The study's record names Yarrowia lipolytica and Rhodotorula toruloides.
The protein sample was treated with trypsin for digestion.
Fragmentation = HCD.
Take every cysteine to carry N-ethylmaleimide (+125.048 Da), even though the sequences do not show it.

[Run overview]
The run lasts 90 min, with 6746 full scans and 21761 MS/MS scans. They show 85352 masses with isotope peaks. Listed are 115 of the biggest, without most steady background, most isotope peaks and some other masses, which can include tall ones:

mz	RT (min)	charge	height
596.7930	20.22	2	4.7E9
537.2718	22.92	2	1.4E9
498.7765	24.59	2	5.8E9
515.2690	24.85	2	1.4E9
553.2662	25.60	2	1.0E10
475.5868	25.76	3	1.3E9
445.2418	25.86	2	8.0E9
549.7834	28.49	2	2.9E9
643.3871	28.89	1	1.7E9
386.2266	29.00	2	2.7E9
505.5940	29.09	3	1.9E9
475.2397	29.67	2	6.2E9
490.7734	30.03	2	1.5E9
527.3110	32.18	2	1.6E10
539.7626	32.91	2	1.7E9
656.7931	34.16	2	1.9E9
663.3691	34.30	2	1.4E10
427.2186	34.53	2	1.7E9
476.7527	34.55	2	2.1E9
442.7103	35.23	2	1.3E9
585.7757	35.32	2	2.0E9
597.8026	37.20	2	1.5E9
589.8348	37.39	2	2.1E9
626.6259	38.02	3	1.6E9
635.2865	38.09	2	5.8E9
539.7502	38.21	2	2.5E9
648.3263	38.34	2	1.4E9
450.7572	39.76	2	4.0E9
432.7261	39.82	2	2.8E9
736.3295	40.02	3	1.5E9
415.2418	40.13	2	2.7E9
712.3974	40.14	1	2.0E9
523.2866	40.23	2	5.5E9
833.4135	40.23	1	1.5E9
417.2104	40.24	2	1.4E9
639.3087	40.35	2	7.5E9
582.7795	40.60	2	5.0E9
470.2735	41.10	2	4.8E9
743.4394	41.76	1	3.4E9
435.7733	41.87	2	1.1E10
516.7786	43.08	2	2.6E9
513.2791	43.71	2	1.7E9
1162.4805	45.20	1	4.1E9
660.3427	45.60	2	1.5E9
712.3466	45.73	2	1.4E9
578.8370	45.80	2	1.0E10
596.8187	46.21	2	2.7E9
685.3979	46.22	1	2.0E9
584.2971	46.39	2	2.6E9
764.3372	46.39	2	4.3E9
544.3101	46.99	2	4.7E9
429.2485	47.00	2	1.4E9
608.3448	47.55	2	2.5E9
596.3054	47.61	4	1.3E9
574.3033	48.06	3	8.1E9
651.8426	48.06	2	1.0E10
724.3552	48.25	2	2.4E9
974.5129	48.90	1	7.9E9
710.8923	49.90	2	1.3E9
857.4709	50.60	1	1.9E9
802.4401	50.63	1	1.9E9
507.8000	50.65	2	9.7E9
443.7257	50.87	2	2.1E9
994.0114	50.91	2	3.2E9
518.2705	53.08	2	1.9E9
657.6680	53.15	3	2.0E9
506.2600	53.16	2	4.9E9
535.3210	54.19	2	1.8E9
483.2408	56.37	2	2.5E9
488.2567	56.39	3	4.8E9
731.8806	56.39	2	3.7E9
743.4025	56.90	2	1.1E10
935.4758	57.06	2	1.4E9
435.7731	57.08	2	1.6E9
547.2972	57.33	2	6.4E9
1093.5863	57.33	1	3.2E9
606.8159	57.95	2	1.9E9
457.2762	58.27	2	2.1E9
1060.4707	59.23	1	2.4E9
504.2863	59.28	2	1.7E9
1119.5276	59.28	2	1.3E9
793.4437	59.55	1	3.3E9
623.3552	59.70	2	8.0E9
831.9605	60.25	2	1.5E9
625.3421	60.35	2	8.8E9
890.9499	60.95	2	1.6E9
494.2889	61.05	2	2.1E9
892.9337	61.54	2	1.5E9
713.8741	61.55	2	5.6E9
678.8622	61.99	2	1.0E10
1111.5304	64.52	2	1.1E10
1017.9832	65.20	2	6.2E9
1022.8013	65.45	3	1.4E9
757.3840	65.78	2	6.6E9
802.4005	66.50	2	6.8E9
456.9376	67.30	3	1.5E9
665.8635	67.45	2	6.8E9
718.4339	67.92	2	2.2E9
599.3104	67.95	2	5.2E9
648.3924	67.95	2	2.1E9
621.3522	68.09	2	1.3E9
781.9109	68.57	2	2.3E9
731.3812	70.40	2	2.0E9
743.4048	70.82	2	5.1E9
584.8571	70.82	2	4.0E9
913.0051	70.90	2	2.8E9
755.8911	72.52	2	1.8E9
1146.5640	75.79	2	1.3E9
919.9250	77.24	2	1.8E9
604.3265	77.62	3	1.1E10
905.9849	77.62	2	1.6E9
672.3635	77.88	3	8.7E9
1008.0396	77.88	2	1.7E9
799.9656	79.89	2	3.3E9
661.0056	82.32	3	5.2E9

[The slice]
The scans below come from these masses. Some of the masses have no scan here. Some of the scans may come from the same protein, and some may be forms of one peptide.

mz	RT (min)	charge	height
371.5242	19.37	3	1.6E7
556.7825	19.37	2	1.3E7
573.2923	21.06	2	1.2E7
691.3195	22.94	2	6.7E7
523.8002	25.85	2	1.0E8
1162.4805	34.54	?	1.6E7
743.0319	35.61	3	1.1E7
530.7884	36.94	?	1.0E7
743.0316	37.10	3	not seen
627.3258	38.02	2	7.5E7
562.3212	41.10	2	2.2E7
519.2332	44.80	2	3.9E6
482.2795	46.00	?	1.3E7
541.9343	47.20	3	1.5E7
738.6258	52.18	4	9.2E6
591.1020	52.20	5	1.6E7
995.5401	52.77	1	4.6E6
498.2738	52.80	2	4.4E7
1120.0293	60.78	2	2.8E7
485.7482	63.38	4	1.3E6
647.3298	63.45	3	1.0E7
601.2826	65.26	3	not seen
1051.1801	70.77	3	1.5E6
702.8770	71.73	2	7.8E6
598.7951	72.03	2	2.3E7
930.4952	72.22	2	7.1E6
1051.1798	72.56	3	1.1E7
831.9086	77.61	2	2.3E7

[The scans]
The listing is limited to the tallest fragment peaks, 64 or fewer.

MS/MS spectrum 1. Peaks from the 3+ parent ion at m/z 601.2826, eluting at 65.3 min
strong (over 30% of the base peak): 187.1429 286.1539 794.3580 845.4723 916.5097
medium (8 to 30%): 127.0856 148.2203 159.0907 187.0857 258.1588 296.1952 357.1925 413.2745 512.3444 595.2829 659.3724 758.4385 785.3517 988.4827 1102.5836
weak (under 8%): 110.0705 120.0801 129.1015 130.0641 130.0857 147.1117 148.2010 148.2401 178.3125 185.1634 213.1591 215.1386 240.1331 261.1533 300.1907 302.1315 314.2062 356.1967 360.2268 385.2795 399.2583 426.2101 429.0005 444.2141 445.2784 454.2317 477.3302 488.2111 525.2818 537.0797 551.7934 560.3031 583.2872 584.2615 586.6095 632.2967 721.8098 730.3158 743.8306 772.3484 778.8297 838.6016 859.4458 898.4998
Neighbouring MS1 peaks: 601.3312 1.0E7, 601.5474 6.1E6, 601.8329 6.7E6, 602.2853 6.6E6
Identified fragments: -
Plausible peptides: unknown
Seems to contain ions of: VWASVVDALNK (2+, m/z 601.33): 147.1117 is y1, 261.1533 is y2, 286.1539 is b2, 357.1925 is b3, 445.2784 is y4, 560.3031 is y5, 659.3724 is y6, 758.4385 is y7, 845.4723 is y8, 916.5097 is y9, 1102.5836 is y10

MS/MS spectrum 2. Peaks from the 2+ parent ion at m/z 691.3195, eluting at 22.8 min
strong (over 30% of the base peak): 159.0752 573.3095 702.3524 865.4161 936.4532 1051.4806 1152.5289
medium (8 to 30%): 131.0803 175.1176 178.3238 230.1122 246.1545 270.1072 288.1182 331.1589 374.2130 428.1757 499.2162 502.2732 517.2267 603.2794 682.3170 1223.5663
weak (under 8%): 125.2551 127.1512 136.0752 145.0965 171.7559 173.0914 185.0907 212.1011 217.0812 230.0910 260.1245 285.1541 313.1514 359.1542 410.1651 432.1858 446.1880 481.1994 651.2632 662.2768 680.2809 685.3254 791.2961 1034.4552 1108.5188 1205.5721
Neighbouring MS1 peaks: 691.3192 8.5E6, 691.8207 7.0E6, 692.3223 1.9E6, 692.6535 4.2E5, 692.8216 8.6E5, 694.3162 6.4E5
Identified fragments: 175.1176 is y1, 246.1545 is y2, 374.2130 is y3, 502.2732 is y4, 573.3095 is y5, 702.3524 is y6, 865.4161 is y7, 936.4532 is y8, 1051.4806 is y9, 1152.5289 is y10, 1223.5663 is y11, 159.0752 is b2, 230.1122 is b3, 331.1589 is b4, 446.1880 is b5, 517.2267 is b6, 680.2809 is b7, 685.3254 is y6-17, 1034.4552 is y9-17, 603.2794 is y11-18(2+), 212.1011 is b3-18, 313.1514 is b4-18, 428.1757 is b5-18, 499.2162 is b6-18, 662.2768 is b7-18, 131.0803 is a2, 682.3170 is parent-18(2+), 145.0965 is internal-AT-28, 173.0914 is internal-AT, 217.0812 is internal-TD, 270.1072 is internal-ATD-18, 288.1182 is internal-ATD, 359.1542 is internal-AATD, 136.0752 is Imm-Y
Plausible peptides:
1) SAATDAYEAQQAR | 0.99
Source protein: FGENESH: predicted gene_5.294 protein (FGENESH: predicted gene_5.294, A0A0K3CDB3)

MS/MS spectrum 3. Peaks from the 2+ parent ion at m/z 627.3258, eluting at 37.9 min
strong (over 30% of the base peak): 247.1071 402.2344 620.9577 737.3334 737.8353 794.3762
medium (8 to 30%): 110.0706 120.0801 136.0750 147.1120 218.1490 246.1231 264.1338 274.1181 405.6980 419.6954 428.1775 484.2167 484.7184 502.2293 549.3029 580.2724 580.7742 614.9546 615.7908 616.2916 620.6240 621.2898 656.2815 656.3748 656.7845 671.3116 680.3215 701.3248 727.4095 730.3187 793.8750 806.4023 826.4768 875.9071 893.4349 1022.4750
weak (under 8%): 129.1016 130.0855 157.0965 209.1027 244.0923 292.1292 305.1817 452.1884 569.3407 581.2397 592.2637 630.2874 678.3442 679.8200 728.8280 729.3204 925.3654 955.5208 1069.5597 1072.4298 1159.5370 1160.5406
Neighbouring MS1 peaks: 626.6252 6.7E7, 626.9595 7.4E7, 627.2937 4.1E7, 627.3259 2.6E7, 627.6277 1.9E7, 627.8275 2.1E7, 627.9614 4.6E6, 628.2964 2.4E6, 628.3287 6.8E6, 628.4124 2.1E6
Identified fragments: 569.3407 is y5, 656.3748 is y6, 727.4095 is y7, 826.4768 is y8, 955.5208 is y9, 1069.5597 is y10, 428.1775 is b4, 580.2724 is b6-18, 157.0965 is a2
Plausible peptides:
1) SPNEVASPSIPR | 0.90
Source protein: BY PROTMAP: gi|472583441|gb|EMS21074.1| putative glucose receptor Git3 [Rhodosporidium toruloides NP11] gi|647396801|emb|CDR39361.1| RHTO0S04e04324g1_1 [Rhodosporidium toruloides] (FGENESH: predicted gene_9.181, A0A0K3CGY3)
Probable co-eluting peptide: QYIDQAHESGAEFPSAK (3+, m/z 626.63): 147.1120 is y1, 218.1490 is y2, 292.1292 is b2, 305.1817 is y3, 402.2344 is y4, 549.3029 is y5, 678.3442 is y6, 806.4023 is y8, 893.4349 is y9, 1022.4750 is y10, 1159.5370 is y11

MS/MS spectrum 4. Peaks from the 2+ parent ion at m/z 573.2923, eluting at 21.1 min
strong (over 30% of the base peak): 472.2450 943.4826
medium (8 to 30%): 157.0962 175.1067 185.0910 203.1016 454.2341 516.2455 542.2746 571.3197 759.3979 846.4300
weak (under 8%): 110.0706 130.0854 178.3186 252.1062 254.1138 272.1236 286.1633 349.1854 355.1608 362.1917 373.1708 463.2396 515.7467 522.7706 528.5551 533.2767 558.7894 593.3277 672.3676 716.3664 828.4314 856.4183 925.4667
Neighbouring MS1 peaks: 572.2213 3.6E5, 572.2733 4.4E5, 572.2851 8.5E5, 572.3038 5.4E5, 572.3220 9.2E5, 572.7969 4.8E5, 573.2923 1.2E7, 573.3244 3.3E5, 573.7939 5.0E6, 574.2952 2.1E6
Identified fragments: 571.3197 is y5, 286.1633 is y5(2+), 672.3676 is y6, 759.3979 is y7, 846.4300 is y8, 943.4826 is y9, 472.2450 is y9(2+), 522.7706 is y10(2+), 203.1016 is b2, 925.4667 is y9-18, 463.2396 is y9-18(2+), 185.0910 is b2-18, 175.1067 is a2, 254.1138 is internal-PSS-18, 272.1236 is internal-PSS, 373.1708 is internal-TPSS
Plausible peptides:
1) TTPSSTPAVER | 0.99
Source protein: RNA helicase (FGENESH: predicted gene_6.329, A0A0K3CK05)

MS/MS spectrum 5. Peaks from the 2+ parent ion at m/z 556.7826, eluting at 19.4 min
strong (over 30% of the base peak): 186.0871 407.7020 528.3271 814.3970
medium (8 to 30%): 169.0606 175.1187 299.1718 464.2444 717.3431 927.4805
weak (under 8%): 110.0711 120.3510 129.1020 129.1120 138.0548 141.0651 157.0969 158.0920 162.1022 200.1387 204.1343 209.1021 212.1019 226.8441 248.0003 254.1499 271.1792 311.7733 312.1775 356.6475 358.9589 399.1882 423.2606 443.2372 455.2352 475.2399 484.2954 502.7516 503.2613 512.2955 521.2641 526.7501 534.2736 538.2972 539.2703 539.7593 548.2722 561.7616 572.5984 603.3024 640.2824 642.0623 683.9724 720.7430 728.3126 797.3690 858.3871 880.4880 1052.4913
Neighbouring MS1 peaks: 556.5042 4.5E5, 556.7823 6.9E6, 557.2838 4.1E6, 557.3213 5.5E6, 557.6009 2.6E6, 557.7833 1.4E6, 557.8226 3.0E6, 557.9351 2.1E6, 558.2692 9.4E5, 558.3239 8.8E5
Identified fragments: 175.1187 is y1, 312.1775 is y2, 475.2399 is y3, 603.3024 is y4, 717.3431 is y5, 814.3970 is y6, 407.7020 is y6(2+), 927.4805 is y7, 464.2444 is y7(2+), 521.2641 is y8(2+), 186.0871 is b2, 299.1718 is b3, 797.3690 is y6-17, 399.1882 is y6-17(2+), 169.0606 is b2-17, 158.0920 is a2, 271.1792 is a3, 548.2722 is parent-17(2+), 212.1019 is internal-PN, 640.2824 is internal-PNQYH, 110.0711 is Imm-H, 129.1120 is Imm-R
Plausible peptides:
1) ANLPNQYHR | 0.99
Source protein: BY PROTMAP: gi|472586028|gb|EMS23570.1| septin AspB [Rhodosporidium toruloides NP11] gi|647395569|emb|CDR37087.1| RHTO0S02e10594g1_1 [Rhodosporidium toruloides] (FGENESH: predicted gene_1.117, A0A0K3CAT7)

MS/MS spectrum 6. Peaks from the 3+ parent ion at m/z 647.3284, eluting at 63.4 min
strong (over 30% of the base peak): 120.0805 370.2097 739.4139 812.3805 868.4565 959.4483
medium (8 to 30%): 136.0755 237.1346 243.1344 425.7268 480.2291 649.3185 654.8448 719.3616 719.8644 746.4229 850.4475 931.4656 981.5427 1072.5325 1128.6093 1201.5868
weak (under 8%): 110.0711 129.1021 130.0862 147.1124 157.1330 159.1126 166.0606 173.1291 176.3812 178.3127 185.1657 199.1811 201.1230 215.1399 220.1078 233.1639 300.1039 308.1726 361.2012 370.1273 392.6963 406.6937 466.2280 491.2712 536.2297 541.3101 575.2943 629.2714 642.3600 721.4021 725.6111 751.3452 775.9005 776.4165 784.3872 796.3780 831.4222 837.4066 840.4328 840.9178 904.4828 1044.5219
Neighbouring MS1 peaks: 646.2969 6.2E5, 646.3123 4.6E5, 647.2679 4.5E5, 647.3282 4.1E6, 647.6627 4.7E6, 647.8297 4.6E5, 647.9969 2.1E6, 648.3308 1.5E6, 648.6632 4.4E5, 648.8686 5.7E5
Identified fragments: 147.1124 is y1, 541.3101 is y5, 642.3600 is y6, 739.4139 is y7, 370.2097 is y7(2+), 868.4565 is y8, 981.5427 is y9, 491.2712 is y9(2+), 1128.6093 is y10, 237.1346 is b2, 308.1726 is b3, 536.2297 is b4, 649.3185 is b5, 812.3805 is b6, 406.6937 is b6(2+), 959.4483 is b7, 480.2291 is b7(2+), 1072.5325 is b8, 1201.5868 is b9, 129.1021 is y1-18, 130.0862 is y1-17, 721.4021 is y7-18, 361.2012 is y7-18(2+), 850.4475 is y8-18, 425.7268 is y8-18(2+), 784.3872 is a6, 173.1291 is internal-SL-28, 201.1230 is internal-SL, 215.1399 is internal-IE-28, 243.1344 is internal-IE, 300.1039 is internal-AC, 110.0711 is Imm-H, 120.0805 is Imm-F, 136.0755 is Imm-Y
Plausible peptides:
1) VHACLYFIEPTGHSLK | 0.99
Source protein: BY PROTMAP: gi|472586028|gb|EMS23570.1| septin AspB [Rhodosporidium toruloides NP11] gi|647395569|emb|CDR37087.1| RHTO0S02e10594g1_1 [Rhodosporidium toruloides] (FGENESH: predicted gene_1.117, A0A0K3CAT7)

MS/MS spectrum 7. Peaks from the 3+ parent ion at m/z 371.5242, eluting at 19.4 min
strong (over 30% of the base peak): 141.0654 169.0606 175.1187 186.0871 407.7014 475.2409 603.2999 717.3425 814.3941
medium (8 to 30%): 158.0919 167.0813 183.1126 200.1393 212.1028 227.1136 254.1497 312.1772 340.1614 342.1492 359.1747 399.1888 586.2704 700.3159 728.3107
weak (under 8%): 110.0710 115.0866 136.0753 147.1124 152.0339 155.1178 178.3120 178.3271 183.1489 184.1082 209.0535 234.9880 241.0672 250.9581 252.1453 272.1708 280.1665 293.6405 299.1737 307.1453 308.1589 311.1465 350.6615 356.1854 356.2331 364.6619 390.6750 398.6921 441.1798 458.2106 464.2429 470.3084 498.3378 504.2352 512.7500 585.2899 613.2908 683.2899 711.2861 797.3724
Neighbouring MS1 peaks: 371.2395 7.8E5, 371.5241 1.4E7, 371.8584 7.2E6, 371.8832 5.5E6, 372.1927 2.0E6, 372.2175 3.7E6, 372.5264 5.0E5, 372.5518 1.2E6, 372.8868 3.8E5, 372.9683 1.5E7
Same neutral mass as scan 5, in a different charge state and at about the same time. The peaks in common include that scan's y1, y2, y3, y4, y5, y6, y6(2+) and y7(2+).
Identified fragments: 175.1187 is y1, 312.1772 is y2, 475.2409 is y3, 603.2999 is y4, 717.3425 is y5, 359.1747 is y5(2+), 814.3941 is y6, 407.7014 is y6(2+), 464.2429 is y7(2+), 186.0871 is b2, 299.1737 is b3, 458.2106 is y3-17, 585.2899 is y4-18, 586.2704 is y4-17, 293.6405 is y4-17(2+), 700.3159 is y5-17, 350.6615 is y5-17(2+), 797.3724 is y6-17, 399.1888 is y6-17(2+), 512.7500 is y8-17(2+), 169.0606 is b2-17, 158.0919 is a2, 184.1082 is internal-PN-28, 212.1028 is internal-PN, 340.1614 is internal-PNQ, 110.0710 is Imm-H, 136.0753 is Imm-Y
Plausible peptides:
1) ANLPNQYHR | 0.99
Source protein: BY PROTMAP: gi|472586028|gb|EMS23570.1| septin AspB [Rhodosporidium toruloides NP11] gi|647395569|emb|CDR37087.1| RHTO0S02e10594g1_1 [Rhodosporidium toruloides] (FGENESH: predicted gene_1.117, A0A0K3CAT7)

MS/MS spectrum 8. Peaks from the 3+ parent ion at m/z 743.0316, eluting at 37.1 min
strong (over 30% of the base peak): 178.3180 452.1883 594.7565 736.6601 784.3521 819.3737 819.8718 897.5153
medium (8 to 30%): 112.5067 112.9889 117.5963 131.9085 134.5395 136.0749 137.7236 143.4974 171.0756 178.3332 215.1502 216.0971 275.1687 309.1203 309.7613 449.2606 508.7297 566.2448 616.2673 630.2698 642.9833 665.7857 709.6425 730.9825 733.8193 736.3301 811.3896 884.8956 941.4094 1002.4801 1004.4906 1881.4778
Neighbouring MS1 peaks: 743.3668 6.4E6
Identified fragments: 275.1687 is y2, 897.5153 is y8, 449.2606 is y8(2+), 452.1883 is b8(2+), 508.7297 is b9(2+), 566.2448 is b10(2+), 594.7565 is b11(2+), 630.2698 is b12(2+), 665.7857 is b13(2+)
Plausible peptides:
1) [Acetyl]-SHDAHQGQLDGAAPAQNVIQK | 0.90
Source protein: BY PROTMAP: gi|472586028|gb|EMS23570.1| septin AspB [Rhodosporidium toruloides NP11] gi|647395569|emb|CDR37087.1| RHTO0S02e10594g1_1 [Rhodosporidium toruloides] (FGENESH: predicted gene_1.117, A0A0K3CAT7)

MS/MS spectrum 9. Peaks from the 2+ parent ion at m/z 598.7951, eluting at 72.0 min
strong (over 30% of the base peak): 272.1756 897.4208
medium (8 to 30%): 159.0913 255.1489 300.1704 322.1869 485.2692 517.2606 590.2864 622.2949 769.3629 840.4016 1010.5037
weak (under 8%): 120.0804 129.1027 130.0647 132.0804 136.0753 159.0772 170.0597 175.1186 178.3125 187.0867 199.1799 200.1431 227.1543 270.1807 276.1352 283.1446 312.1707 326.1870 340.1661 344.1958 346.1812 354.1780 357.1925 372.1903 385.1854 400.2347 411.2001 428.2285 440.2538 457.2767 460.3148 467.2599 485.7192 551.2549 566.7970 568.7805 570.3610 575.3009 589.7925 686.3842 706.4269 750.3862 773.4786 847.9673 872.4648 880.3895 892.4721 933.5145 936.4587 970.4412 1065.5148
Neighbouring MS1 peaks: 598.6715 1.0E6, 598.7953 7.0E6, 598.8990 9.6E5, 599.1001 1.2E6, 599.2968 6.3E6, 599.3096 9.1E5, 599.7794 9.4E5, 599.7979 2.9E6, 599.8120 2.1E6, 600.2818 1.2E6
Identified fragments: 175.1186 is y1, 322.1869 is y2, 551.2549 is y4, 622.2949 is y5, 769.3629 is y6, 385.1854 is y6(2+), 840.4016 is y7, 897.4208 is y8, 1010.5037 is y9, 300.1704 is b2, 357.1925 is b3, 428.2285 is b4, 575.3009 is b5, 880.3895 is y8-17, 272.1756 is a2, 400.2347 is a4, 589.7925 is parent-18(2+), 590.2864 is parent-17(2+), 276.1352 is internal-GAF, 120.0804 is Imm-F, 159.0913 is Imm-W
Plausible peptides:
1) WLGAFANDFR | 0.99
Source protein: RNA cytidine acetyltransferase (FGENESH: predicted gene_15.219, A0A0K3CQU4)
Probable co-eluting peptide: VGLSHVLADEDVVTLVK (3+, m/z 598.67): 270.1807 is b3, 460.3148 is y4, 706.4269 is b7, 773.4786 is y7

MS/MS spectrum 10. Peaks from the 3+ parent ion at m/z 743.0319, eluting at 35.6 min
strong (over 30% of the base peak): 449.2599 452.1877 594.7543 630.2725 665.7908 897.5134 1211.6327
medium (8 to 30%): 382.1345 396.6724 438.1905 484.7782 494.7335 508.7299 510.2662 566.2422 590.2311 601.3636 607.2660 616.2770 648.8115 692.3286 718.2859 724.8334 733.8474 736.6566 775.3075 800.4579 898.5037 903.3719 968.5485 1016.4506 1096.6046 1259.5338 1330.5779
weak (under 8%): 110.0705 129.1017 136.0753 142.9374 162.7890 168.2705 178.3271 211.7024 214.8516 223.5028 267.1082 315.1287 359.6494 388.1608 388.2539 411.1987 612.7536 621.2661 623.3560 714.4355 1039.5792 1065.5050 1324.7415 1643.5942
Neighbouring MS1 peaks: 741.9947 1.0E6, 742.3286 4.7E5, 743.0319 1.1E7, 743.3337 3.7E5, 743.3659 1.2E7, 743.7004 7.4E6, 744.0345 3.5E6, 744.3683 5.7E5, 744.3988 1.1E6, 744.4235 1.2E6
The same precursor as scan 8, but 2 min earlier. Recurring here: that scan's b8(2+), b9(2+), b10(2+), b11(2+), b12(2+), b13(2+), y8 and y8(2+).
Identified fragments: 388.2539 is y3, 601.3636 is y5, 800.4579 is y7, 897.5134 is y8, 449.2599 is y8(2+), 968.5485 is y9, 484.7782 is y9(2+), 1039.5792 is y10, 1096.6046 is y11, 1211.6327 is y12, 267.1082 is b2, 382.1345 is b3, 590.2311 is b5, 718.2859 is b6, 359.6494 is b6(2+), 775.3075 is b7, 388.1608 is b7(2+), 903.3719 is b8, 452.1877 is b8(2+), 1016.4506 is b9, 508.7299 is b9(2+), 566.2422 is b10(2+), 594.7543 is b11(2+), 1259.5338 is b12, 630.2725 is b12(2+), 1330.5779 is b13, 665.7908 is b13(2+), 129.1017 is y1-18, 621.2661 is b12-18(2+), 315.1287 is internal-DGAA, 411.1987 is internal-PAQN, 510.2662 is internal-PAQNV, 110.0705 is Imm-H
Plausible peptides:
1) [Acetyl]-SHDAHQGQLDGAAPAQNVIQK | 0.99
Source protein: BY PROTMAP: gi|472586028|gb|EMS23570.1| septin AspB [Rhodosporidium toruloides NP11] gi|647395569|emb|CDR37087.1| RHTO0S02e10594g1_1 [Rhodosporidium toruloides] (FGENESH: predicted gene_1.117, A0A0K3CAT7)

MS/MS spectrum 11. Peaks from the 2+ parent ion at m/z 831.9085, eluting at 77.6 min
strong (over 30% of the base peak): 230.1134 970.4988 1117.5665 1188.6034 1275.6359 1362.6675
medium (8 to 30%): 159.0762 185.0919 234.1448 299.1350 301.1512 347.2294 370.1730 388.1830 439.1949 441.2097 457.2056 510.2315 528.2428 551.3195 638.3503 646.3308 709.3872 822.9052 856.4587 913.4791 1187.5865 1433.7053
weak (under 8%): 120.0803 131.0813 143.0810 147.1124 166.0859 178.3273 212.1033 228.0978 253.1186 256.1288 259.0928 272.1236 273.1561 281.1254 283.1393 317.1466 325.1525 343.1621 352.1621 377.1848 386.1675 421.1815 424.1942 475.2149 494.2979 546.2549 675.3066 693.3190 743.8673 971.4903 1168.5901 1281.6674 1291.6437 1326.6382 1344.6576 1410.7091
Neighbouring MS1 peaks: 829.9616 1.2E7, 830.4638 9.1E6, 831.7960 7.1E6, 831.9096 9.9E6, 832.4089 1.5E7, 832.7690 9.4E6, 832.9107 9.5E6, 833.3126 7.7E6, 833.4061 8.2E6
Identified fragments: 147.1124 is y1, 234.1448 is y2, 347.2294 is y3, 494.2979 is y4, 551.3195 is y5, 638.3503 is y6, 709.3872 is y7, 856.4587 is y8, 913.4791 is y9, 970.4988 is y10, 1117.5665 is y11, 1188.6034 is y12, 1275.6359 is y13, 1362.6675 is y14, 1433.7053 is y15, 159.0762 is b2, 230.1134 is b3, 301.1512 is b4, 388.1830 is b5, 475.2149 is b6, 546.2549 is b7, 693.3190 is b8, 1344.6576 is y14-18, 743.8673 is y16-18(2+), 212.1033 is b3-18, 283.1393 is b4-18, 370.1730 is b5-18, 457.2056 is b6-18, 528.2428 is b7-18, 675.3066 is b8-18, 131.0813 is a2, 273.1561 is a4, 822.9052 is parent-18(2+), 143.0810 is internal-AA, 317.1466 is internal-AASS, 120.0803 is Imm-F
Plausible peptides:
1) SAAASSAFGGFASGFLSK | 0.99
Source protein: DUF3835 domain-containing protein (FGENESH: predicted gene_8.35, A0A0K3CF43)

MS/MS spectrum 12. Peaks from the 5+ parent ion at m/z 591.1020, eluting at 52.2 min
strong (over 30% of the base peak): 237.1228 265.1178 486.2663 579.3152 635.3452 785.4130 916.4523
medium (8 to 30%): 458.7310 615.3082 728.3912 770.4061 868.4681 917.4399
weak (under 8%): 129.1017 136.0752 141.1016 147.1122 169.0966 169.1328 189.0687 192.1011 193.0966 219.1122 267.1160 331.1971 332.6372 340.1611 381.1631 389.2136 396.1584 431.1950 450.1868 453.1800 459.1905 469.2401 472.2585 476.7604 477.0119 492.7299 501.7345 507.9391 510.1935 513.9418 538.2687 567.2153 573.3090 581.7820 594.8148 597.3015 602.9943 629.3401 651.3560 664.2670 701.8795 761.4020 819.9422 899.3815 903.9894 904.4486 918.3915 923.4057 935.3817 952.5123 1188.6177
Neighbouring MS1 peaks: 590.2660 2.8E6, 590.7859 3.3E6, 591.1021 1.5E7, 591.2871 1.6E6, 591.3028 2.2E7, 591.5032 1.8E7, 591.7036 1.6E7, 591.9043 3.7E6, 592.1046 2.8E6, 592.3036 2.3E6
Identified fragments: 147.1122 is y1, 331.1971 is y3, 1188.6177 is y11, 594.8148 is y11(2+), 651.3560 is y12(2+), 701.8795 is y13(2+), 770.4061 is y14(2+), 513.9418 is y14(3+), 819.9422 is y15(2+), 868.4681 is y16(2+), 579.3152 is y16(3+), 903.9894 is y17(2+), 602.9943 is y17(3+), 952.5123 is y18(2+), 635.3452 is y18(3+), 510.1935 is b5, 567.2153 is b6, 664.2670 is b7, 332.6372 is b7(2+), 381.1631 is b8(2+), 935.3817 is b10, 129.1017 is y1-18, 761.4020 is y14-18(2+), 459.1905 is b10-18(2+)
Plausible peptides:
1) ADDHAGPPSSIPAPVHTISLSTRPSEPSK | 0.99
Source protein: DUF3835 domain-containing protein (FGENESH: predicted gene_8.35, A0A0K3CF43)

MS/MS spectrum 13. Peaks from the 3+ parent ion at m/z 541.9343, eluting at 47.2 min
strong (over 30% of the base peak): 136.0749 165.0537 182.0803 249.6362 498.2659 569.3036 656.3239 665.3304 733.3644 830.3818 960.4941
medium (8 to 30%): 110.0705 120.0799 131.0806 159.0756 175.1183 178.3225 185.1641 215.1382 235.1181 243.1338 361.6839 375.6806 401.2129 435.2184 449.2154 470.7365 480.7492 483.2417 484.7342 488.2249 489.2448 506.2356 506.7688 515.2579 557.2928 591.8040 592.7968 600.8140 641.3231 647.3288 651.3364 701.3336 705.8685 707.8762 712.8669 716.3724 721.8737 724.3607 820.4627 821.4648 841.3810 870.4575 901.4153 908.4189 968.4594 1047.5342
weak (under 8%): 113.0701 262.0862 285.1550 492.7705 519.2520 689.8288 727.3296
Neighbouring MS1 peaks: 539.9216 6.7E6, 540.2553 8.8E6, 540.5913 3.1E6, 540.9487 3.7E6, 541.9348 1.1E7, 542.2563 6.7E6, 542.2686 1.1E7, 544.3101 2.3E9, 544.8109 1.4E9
Identified fragments: 175.1183 is y1, 401.2129 is y3, 498.2659 is y4, 249.6362 is y4(2+), 569.3036 is y5, 285.1550 is y5(2+), 716.3724 is y6, 960.4941 is y8, 480.7492 is y8(2+), 1047.5342 is y9, 592.7968 is y10(2+), 641.3231 is y11(2+), 733.3644 is y13(2+), 489.2448 is y13(3+), 159.0756 is b2, 908.4189 is b9, 515.2579 is y9-18(2+), 724.3607 is y13-18(2+), 131.0806 is a2, 506.2356 is internal-PSPHS, 110.0705 is Imm-H, 120.0799 is Imm-F
Plausible peptides:
1) ASPSPHSPFFAPPER | 0.99
Source protein: RNA helicase (FGENESH: predicted gene_6.329, A0A0K3CK05)

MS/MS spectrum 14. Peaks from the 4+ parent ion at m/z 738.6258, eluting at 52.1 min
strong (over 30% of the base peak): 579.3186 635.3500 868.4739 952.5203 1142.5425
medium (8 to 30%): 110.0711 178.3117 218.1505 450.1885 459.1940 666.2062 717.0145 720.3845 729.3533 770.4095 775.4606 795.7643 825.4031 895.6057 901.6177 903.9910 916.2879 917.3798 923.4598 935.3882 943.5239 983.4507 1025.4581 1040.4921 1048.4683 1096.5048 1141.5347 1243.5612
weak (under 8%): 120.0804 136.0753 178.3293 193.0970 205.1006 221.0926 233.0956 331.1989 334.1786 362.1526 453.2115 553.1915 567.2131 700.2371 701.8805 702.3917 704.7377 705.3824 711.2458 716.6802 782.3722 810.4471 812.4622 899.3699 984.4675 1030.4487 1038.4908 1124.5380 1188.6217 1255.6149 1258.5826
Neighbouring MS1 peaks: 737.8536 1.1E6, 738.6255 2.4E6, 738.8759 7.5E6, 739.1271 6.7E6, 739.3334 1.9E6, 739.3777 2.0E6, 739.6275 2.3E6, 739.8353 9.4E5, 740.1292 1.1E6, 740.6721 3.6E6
The same neutral mass as scan 12, at another charge and at about the same time. The peaks in common include that scan's y11, y13(2+), y14(2+), y16(2+), y16(3+), y17(2+), y18(2+) and y18(3+).
Identified fragments: 331.1989 is y3, 1188.6217 is y11, 701.8805 is y13(2+), 770.4095 is y14(2+), 868.4739 is y16(2+), 579.3186 is y16(3+), 903.9910 is y17(2+), 952.5203 is y18(2+), 635.3500 is y18(3+), 795.7643 is y23(3+), 567.2131 is b6, 935.3882 is b10, 1048.4683 is b11, 943.5239 is y18-18(2+), 917.3798 is b10-18, 459.1940 is b10-18(2+), 1030.4487 is b11-18, 110.0711 is Imm-H
Plausible peptides:
1) ADDHAGPPSSIPAPVHTISLSTRPSEPSK | 0.90
Source protein: DUF3835 domain-containing protein (FGENESH: predicted gene_8.35, A0A0K3CF43)

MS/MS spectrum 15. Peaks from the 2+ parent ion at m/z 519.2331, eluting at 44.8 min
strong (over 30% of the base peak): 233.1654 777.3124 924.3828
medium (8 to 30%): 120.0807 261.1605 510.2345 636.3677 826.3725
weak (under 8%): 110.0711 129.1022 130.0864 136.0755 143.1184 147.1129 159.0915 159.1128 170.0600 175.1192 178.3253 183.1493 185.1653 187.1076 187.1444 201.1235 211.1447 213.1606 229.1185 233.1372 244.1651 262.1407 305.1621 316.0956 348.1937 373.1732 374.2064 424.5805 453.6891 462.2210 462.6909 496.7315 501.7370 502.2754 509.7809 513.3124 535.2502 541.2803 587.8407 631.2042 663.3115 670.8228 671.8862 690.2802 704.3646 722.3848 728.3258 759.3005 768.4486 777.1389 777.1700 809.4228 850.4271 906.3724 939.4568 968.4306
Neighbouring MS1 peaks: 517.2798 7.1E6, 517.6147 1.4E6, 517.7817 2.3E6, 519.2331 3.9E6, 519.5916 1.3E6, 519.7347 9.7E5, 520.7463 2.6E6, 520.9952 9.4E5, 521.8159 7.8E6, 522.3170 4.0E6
Identified fragments: 147.1129 is y1, 262.1407 is y2, 462.2210 is y4, 690.2802 is y5, 777.3124 is y6, 924.3828 is y7, 462.6909 is y7(2+), 261.1605 is b2, 348.1937 is b3, 129.1022 is y1-18, 130.0864 is y1-17, 373.1732 is y3-18, 759.3005 is y6-18, 906.3724 is y7-18, 453.6891 is y7-18(2+), 233.1654 is a2, 510.2345 is parent-18(2+), 316.0956 is internal-SC, 120.0807 is Imm-F
Plausible peptides:
1) LFSCAEDK | 0.99
Source protein: Pre-mRNA-splicing factor PRP46 (RHTO0S_04e08966g, A0A061AQC3)

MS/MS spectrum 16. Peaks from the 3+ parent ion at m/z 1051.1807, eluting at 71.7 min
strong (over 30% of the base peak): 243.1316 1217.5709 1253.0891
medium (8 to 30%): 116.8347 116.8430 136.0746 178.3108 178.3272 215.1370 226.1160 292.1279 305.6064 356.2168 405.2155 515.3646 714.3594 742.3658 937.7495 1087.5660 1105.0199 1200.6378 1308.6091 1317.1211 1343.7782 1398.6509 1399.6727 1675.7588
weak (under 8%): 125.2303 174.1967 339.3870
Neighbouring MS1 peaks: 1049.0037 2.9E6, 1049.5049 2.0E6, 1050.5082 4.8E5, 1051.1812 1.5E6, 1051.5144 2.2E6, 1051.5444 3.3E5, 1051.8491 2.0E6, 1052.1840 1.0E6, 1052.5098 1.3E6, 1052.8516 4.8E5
Identified fragments: 515.3646 is y4, 1087.5660 is y9, 1200.6378 is y10, 1105.0199 is y18(2+), 1217.5709 is y20(2+), 1253.0891 is y21(2+), 1317.1211 is y22(2+), 1398.6509 is y23(2+), 243.1316 is b2, 356.2168 is b3, 1308.6091 is y22-17(2+), 215.1370 is a2, 226.1160 is internal-PQ, 292.1279 is internal-YQ, 136.0746 is Imm-Y
Plausible peptides:
1) IEIYQAPQYELEDEETLAENEEIVRK | 0.90
Source protein: BY PROTMAP: gi|472586028|gb|EMS23570.1| septin AspB [Rhodosporidium toruloides NP11] gi|647395569|emb|CDR37087.1| RHTO0S02e10594g1_1 [Rhodosporidium toruloides] (FGENESH: predicted gene_1.117, A0A0K3CAT7)

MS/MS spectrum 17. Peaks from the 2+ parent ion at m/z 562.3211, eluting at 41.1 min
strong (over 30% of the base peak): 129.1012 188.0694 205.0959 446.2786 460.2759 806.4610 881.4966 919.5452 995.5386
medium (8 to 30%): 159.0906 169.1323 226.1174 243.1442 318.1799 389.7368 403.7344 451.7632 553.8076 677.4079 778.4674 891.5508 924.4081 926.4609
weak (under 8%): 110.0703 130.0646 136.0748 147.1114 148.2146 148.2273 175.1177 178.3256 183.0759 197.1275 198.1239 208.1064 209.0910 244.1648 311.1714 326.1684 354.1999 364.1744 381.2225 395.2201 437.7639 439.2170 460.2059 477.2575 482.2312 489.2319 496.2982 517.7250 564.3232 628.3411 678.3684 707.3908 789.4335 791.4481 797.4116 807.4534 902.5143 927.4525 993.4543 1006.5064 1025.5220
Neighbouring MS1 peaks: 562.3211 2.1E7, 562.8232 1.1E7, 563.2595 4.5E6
Identified fragments: 205.0959 is y1, 318.1799 is y2, 628.3411 is y5, 881.4966 is y7, 995.5386 is y8, 243.1442 is b2, 496.2982 is b4, 707.3908 is b6, 354.1999 is b6(2+), 806.4610 is b7, 403.7344 is b7(2+), 919.5452 is b8, 460.2759 is b8(2+), 226.1174 is b2-17, 789.4335 is b7-17, 395.2201 is b7-17(2+), 902.5143 is b8-17, 451.7632 is b8-17(2+), 778.4674 is a7, 891.5508 is a8, 553.8076 is parent-17(2+), 311.1714 is internal-PNV, 564.3232 is internal-PRPNV, 677.4079 is internal-PRPNVL, 159.0906 is Imm-W
Plausible peptides:
1) KNPRPNVLW | 0.99
Source protein: RNA cytidine acetyltransferase (FGENESH: predicted gene_15.219, A0A0K3CQU4)

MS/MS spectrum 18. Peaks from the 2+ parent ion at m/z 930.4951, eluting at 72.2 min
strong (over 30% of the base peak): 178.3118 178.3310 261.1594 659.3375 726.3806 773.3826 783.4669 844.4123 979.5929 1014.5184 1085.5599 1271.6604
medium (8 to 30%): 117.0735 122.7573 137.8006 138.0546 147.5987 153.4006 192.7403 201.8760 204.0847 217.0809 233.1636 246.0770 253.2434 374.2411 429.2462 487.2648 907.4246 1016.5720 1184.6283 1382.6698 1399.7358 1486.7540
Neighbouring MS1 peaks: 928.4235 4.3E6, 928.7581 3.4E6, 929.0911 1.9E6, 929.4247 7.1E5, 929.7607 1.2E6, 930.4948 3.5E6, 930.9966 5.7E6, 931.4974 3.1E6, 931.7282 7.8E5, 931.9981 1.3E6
Identified fragments: 659.3375 is y6, 773.3826 is y7, 844.4123 is y8, 1014.5184 is y10, 1085.5599 is y11, 1184.6283 is y12, 1271.6604 is y13, 1486.7540 is y15, 261.1594 is b2, 374.2411 is b3, 1016.5720 is b10, 1399.7358 is b14, 1382.6698 is y14-17, 233.1636 is a2, 217.0809 is internal-TD
Plausible peptides:
1) FLLSQSVAGLANPTDAQK | 0.99
Source protein: RNA cytidine acetyltransferase (FGENESH: predicted gene_15.219, A0A0K3CQU4)

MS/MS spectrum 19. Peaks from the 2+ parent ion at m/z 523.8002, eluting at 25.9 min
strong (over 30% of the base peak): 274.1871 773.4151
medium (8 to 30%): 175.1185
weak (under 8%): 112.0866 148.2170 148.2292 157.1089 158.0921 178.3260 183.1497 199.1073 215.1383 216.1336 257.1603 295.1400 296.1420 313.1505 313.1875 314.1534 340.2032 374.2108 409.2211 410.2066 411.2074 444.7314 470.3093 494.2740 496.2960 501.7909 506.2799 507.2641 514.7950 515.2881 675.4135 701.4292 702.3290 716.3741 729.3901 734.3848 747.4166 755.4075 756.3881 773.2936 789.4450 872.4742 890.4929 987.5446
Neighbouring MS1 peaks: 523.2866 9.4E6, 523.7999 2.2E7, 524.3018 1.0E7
Identified fragments: 175.1185 is y1, 274.1871 is y2, 789.4450 is y7, 890.4929 is y8, 470.3093 is b4, 773.4151 is b7, 872.4742 is b8, 157.1089 is y1-18, 158.0921 is y1-17, 257.1603 is y2-17, 755.4075 is b7-18, 756.3881 is b7-17, 514.7950 is parent-18(2+), 515.2881 is parent-17(2+), 215.1383 is internal-TL, 112.0866 is Imm-R-17
Plausible peptides:
1) RTLVSTDVR | 0.80
2) none of these | 0.20
Source protein: RNA cytidine acetyltransferase (FGENESH: predicted gene_15.219, A0A0K3CQU4), if the peptide is right

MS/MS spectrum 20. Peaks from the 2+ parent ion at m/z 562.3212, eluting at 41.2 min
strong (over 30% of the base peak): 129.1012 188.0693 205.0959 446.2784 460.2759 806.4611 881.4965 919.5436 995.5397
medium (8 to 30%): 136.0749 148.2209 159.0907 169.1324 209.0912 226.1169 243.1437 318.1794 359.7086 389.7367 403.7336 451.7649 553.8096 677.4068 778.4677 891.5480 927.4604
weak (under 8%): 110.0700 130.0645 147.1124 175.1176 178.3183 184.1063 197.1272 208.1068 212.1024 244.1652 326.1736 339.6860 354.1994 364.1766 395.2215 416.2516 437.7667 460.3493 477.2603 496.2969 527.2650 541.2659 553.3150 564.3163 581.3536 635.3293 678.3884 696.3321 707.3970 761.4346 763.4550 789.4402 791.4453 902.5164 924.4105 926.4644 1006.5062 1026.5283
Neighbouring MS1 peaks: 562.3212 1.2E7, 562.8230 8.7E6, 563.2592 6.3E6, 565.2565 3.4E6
The same precursor as scan 17 and at about the same time. Shared peaks include scan 17's b7, b7(2+), b8, b8(2+), y1, y2, y7 and y8.
Identified fragments: 205.0959 is y1, 318.1794 is y2, 881.4965 is y7, 995.5397 is y8, 243.1437 is b2, 496.2969 is b4, 707.3970 is b6, 354.1994 is b6(2+), 806.4611 is b7, 403.7336 is b7(2+), 919.5436 is b8, 460.2759 is b8(2+), 226.1169 is b2-17, 789.4402 is b7-17, 395.2215 is b7-17(2+), 902.5164 is b8-17, 451.7649 is b8-17(2+), 778.4677 is a7, 891.5480 is a8, 553.3150 is parent-18(2+), 553.8096 is parent-17(2+), 184.1063 is internal-NP-28, 212.1024 is internal-NP, 677.4068 is internal-PRPNVL, 159.0907 is Imm-W
Plausible peptides:
1) KNPRPNVLW | 0.99
Source protein: RNA cytidine acetyltransferase (FGENESH: predicted gene_15.219, A0A0K3CQU4)

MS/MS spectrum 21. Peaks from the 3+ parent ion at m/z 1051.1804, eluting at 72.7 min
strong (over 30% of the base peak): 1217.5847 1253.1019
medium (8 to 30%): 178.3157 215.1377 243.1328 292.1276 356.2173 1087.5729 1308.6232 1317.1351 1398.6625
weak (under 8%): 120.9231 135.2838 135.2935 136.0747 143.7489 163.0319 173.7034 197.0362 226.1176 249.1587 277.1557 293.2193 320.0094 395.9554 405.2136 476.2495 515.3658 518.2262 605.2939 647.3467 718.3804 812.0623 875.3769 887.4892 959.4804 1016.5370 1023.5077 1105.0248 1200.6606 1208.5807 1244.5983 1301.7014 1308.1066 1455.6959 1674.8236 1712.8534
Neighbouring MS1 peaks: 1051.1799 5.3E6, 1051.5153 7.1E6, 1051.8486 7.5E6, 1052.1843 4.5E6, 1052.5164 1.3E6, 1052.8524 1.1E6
The same precursor as scan 16. Recurring here: scan 16's y4, y9, y10, y18(2+), y20(2+), y21(2+), y22(2+) and y23(2+).
Identified fragments: 515.3658 is y4, 887.4892 is y7, 1016.5370 is y8, 1087.5729 is y9, 1200.6606 is y10, 1301.7014 is y11, 1674.8236 is y14, 1023.5077 is y17(2+), 1105.0248 is y18(2+), 1217.5847 is y20(2+), 1253.1019 is y21(2+), 1317.1351 is y22(2+), 1398.6625 is y23(2+), 243.1328 is b2, 356.2173 is b3, 647.3467 is b5, 718.3804 is b6, 1208.5807 is y20-18(2+), 1244.5983 is y21-17(2+), 1308.1066 is y22-18(2+), 1308.6232 is y22-17(2+), 215.1377 is a2, 226.1176 is internal-PQ, 249.1587 is internal-IY-28, 277.1557 is internal-IY, 292.1276 is internal-YQ, 405.2136 is internal-IYQ, 476.2495 is internal-IYQA, 518.2262 is internal-PQYE, 136.0747 is Imm-Y
Plausible peptides:
1) IEIYQAPQYELEDEETLAENEEIVRK | 0.99
Source protein: BY PROTMAP: gi|472586028|gb|EMS23570.1| septin AspB [Rhodosporidium toruloides NP11] gi|647395569|emb|CDR37087.1| RHTO0S02e10594g1_1 [Rhodosporidium toruloides] (FGENESH: predicted gene_1.117, A0A0K3CAT7)

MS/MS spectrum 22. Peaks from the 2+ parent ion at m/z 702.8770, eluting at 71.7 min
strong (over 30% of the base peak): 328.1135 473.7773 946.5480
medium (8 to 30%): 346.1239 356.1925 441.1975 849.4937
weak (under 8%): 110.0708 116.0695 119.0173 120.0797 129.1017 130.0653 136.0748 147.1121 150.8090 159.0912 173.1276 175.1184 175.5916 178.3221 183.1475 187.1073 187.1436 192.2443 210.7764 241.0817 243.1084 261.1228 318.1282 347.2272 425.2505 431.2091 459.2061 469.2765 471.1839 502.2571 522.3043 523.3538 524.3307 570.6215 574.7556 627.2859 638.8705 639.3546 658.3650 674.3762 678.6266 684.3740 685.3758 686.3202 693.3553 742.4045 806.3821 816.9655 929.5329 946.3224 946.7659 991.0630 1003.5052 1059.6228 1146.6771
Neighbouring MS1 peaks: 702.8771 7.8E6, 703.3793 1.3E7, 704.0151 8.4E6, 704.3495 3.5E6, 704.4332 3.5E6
Identified fragments: 175.1184 is y1, 524.3307 is y4, 639.3546 is y5, 849.4937 is y7, 425.2505 is y7(2+), 946.5480 is y8, 473.7773 is y8(2+), 1059.6228 is y9, 346.1239 is b3, 459.2061 is b4, 241.0817 is b2-18, 328.1135 is b3-18, 441.1975 is b4-18, 116.0695 is a1, 318.1282 is a3, 110.0708 is Imm-H
Plausible peptides:
1) [Acetyl]-TDSLPPIDHLVR | 0.99
Source protein: Pre-mRNA-splicing factor PRP46 (RHTO0S_04e08966g, A0A061AQC3)

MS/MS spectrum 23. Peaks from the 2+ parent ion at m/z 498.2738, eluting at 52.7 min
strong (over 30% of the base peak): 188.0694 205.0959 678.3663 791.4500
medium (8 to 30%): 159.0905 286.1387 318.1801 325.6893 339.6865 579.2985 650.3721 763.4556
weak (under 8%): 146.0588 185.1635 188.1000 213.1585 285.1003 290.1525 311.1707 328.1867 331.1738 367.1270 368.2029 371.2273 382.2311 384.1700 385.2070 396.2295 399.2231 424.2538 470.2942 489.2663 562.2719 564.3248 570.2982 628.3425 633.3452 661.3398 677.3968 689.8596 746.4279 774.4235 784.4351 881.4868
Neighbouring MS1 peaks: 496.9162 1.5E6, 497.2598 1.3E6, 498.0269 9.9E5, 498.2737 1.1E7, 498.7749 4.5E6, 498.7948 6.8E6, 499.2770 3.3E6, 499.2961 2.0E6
Against scan 17, the neutral mass is about 128.09 Da lighter. The peaks in common include that scan's y1, y2 and y5. Moved by the same mass, divided by the ion's charge: that scan's b4 to 368.2029 (b3 here), b6 to 579.2985 (b5 here), b6(2+) to 290.1525 (b5(2+) here), b7 to 678.3663 (b6 here), b7(2+) to 339.6865 (b6(2+) here).
Identified fragments: 205.0959 is y1, 318.1801 is y2, 628.3425 is y5, 368.2029 is b3, 579.2985 is b5, 290.1525 is b5(2+), 678.3663 is b6, 339.6865 is b6(2+), 791.4500 is b7, 396.2295 is b7(2+), 562.2719 is b5-17, 661.3398 is b6-17, 331.1738 is b6-17(2+), 774.4235 is b7-17, 650.3721 is a6, 763.4556 is a7, 489.2663 is parent-18(2+), 185.1635 is internal-VL-28, 213.1585 is internal-VL, 311.1707 is internal-PNV, 424.2538 is internal-PNVL, 564.3248 is internal-PRPNV, 159.0905 is Imm-W
Plausible peptides:
1) NPRPNVLW | 0.99
Source protein: RNA cytidine acetyltransferase (FGENESH: predicted gene_15.219, A0A0K3CQU4)

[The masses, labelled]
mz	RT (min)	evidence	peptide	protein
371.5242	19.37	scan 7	ANLPNQYHR	BY PROTMAP: gi|472586028|gb|EMS23570.1| septin AspB [Rhodosporidium toruloides NP11] gi|647395569|emb|CDR37087.1| RHTO0S02e10594g1_1 [Rhodosporidium toruloides] (A0A0K3CAT7)
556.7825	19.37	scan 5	ANLPNQYHR	BY PROTMAP: gi|472586028|gb|EMS23570.1| septin AspB [Rhodosporidium toruloides NP11] gi|647395569|emb|CDR37087.1| RHTO0S02e10594g1_1 [Rhodosporidium toruloides] (A0A0K3CAT7)
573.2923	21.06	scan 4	TTPSSTPAVER	RNA helicase (A0A0K3CK05)
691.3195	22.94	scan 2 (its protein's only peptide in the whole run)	SAATDAYEAQQAR	FGENESH: predicted gene_5.294 protein (A0A0K3CDB3) (rests on one peptide)
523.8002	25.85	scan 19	RTLVSTDVR (uncertain)	RNA cytidine acetyltransferase (A0A0K3CQU4), if the peptide is right
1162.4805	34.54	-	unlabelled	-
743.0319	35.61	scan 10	[Acetyl]-SHDAHQGQLDGAAPAQNVIQK	BY PROTMAP: gi|472586028|gb|EMS23570.1| septin AspB [Rhodosporidium toruloides NP11] gi|647395569|emb|CDR37087.1| RHTO0S02e10594g1_1 [Rhodosporidium toruloides] (A0A0K3CAT7)
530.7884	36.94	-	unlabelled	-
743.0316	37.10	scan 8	[Acetyl]-SHDAHQGQLDGAAPAQNVIQK	BY PROTMAP: gi|472586028|gb|EMS23570.1| septin AspB [Rhodosporidium toruloides NP11] gi|647395569|emb|CDR37087.1| RHTO0S02e10594g1_1 [Rhodosporidium toruloides] (A0A0K3CAT7)
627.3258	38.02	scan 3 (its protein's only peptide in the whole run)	SPNEVASPSIPR	BY PROTMAP: gi|472583441|gb|EMS21074.1| putative glucose receptor Git3 [Rhodosporidium toruloides NP11] gi|647396801|emb|CDR39361.1| RHTO0S04e04324g1_1 [Rhodosporidium toruloides] (A0A0K3CGY3) (rests on one peptide)
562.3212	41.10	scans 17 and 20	KNPRPNVLW	RNA cytidine acetyltransferase (A0A0K3CQU4)
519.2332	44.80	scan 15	LFSCAEDK	Pre-mRNA-splicing factor PRP46 (A0A061AQC3)
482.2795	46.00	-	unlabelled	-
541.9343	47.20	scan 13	ASPSPHSPFFAPPER	RNA helicase (A0A0K3CK05)
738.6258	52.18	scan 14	ADDHAGPPSSIPAPVHTISLSTRPSEPSK	DUF3835 domain-containing protein (A0A0K3CF43)
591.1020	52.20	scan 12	ADDHAGPPSSIPAPVHTISLSTRPSEPSK	DUF3835 domain-containing protein (A0A0K3CF43)
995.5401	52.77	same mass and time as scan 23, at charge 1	NPRPNVLW	RNA cytidine acetyltransferase (A0A0K3CQU4)
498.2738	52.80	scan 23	NPRPNVLW	RNA cytidine acetyltransferase (A0A0K3CQU4)
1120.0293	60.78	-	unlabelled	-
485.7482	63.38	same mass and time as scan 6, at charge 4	VHACLYFIEPTGHSLK	BY PROTMAP: gi|472586028|gb|EMS23570.1| septin AspB [Rhodosporidium toruloides NP11] gi|647395569|emb|CDR37087.1| RHTO0S02e10594g1_1 [Rhodosporidium toruloides] (A0A0K3CAT7)
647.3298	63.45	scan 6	VHACLYFIEPTGHSLK	BY PROTMAP: gi|472586028|gb|EMS23570.1| septin AspB [Rhodosporidium toruloides NP11] gi|647395569|emb|CDR37087.1| RHTO0S02e10594g1_1 [Rhodosporidium toruloides] (A0A0K3CAT7)
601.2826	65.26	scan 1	unlabelled	-
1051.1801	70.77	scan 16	IEIYQAPQYELEDEETLAENEEIVRK	BY PROTMAP: gi|472586028|gb|EMS23570.1| septin AspB [Rhodosporidium toruloides NP11] gi|647395569|emb|CDR37087.1| RHTO0S02e10594g1_1 [Rhodosporidium toruloides] (A0A0K3CAT7)
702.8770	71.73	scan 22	[Acetyl]-TDSLPPIDHLVR	Pre-mRNA-splicing factor PRP46 (A0A061AQC3)
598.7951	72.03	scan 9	WLGAFANDFR	RNA cytidine acetyltransferase (A0A0K3CQU4)
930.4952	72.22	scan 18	FLLSQSVAGLANPTDAQK	RNA cytidine acetyltransferase (A0A0K3CQU4)
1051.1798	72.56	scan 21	IEIYQAPQYELEDEETLAENEEIVRK	BY PROTMAP: gi|472586028|gb|EMS23570.1| septin AspB [Rhodosporidium toruloides NP11] gi|647395569|emb|CDR37087.1| RHTO0S02e10594g1_1 [Rhodosporidium toruloides] (A0A0K3CAT7)
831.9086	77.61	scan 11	SAAASSAFGGFASGFLSK	DUF3835 domain-containing protein (A0A0K3CF43)

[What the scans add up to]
- Scans 4 and 13: 2 peptides of RNA helicase (FGENESH: predicted gene_6.329, A0A0K3CK05). These scans cover residues 17-31 and 132-142 of its 1057 residues.
- Scans 5, 6, 7, 8, 10, 16 and 21: 4 peptides of BY PROTMAP: gi|472586028|gb|EMS23570.1| septin AspB [Rhodosporidium toruloides NP11] gi|647395569|emb|CDR37087.1| RHTO0S02e10594g1_1 [Rhodosporidium toruloides] (FGENESH: predicted gene_1.117, A0A0K3CAT7). These scans cover residues 2-22, 31-39, 156-171 and 218-243 of its 422 residues.
- Scans 9, 17, 18, 20 and 23: 4 peptides of RNA cytidine acetyltransferase (FGENESH: predicted gene_15.219, A0A0K3CQU4). These scans cover residues 51-77 and 808-817 of its 1103 residues. Scan 19 may belong here too.
- Scans 11, 12 and 14: 2 peptides of DUF3835 domain-containing protein (FGENESH: predicted gene_8.35, A0A0K3CF43). These scans cover residues 345-362 and 551-579 of its 898 residues.
- Scans 15 and 22: 2 peptides of Pre-mRNA-splicing factor PRP46 (RHTO0S_04e08966g, A0A061AQC3). These scans cover residues 2-13 and 212-219 of its 446 residues.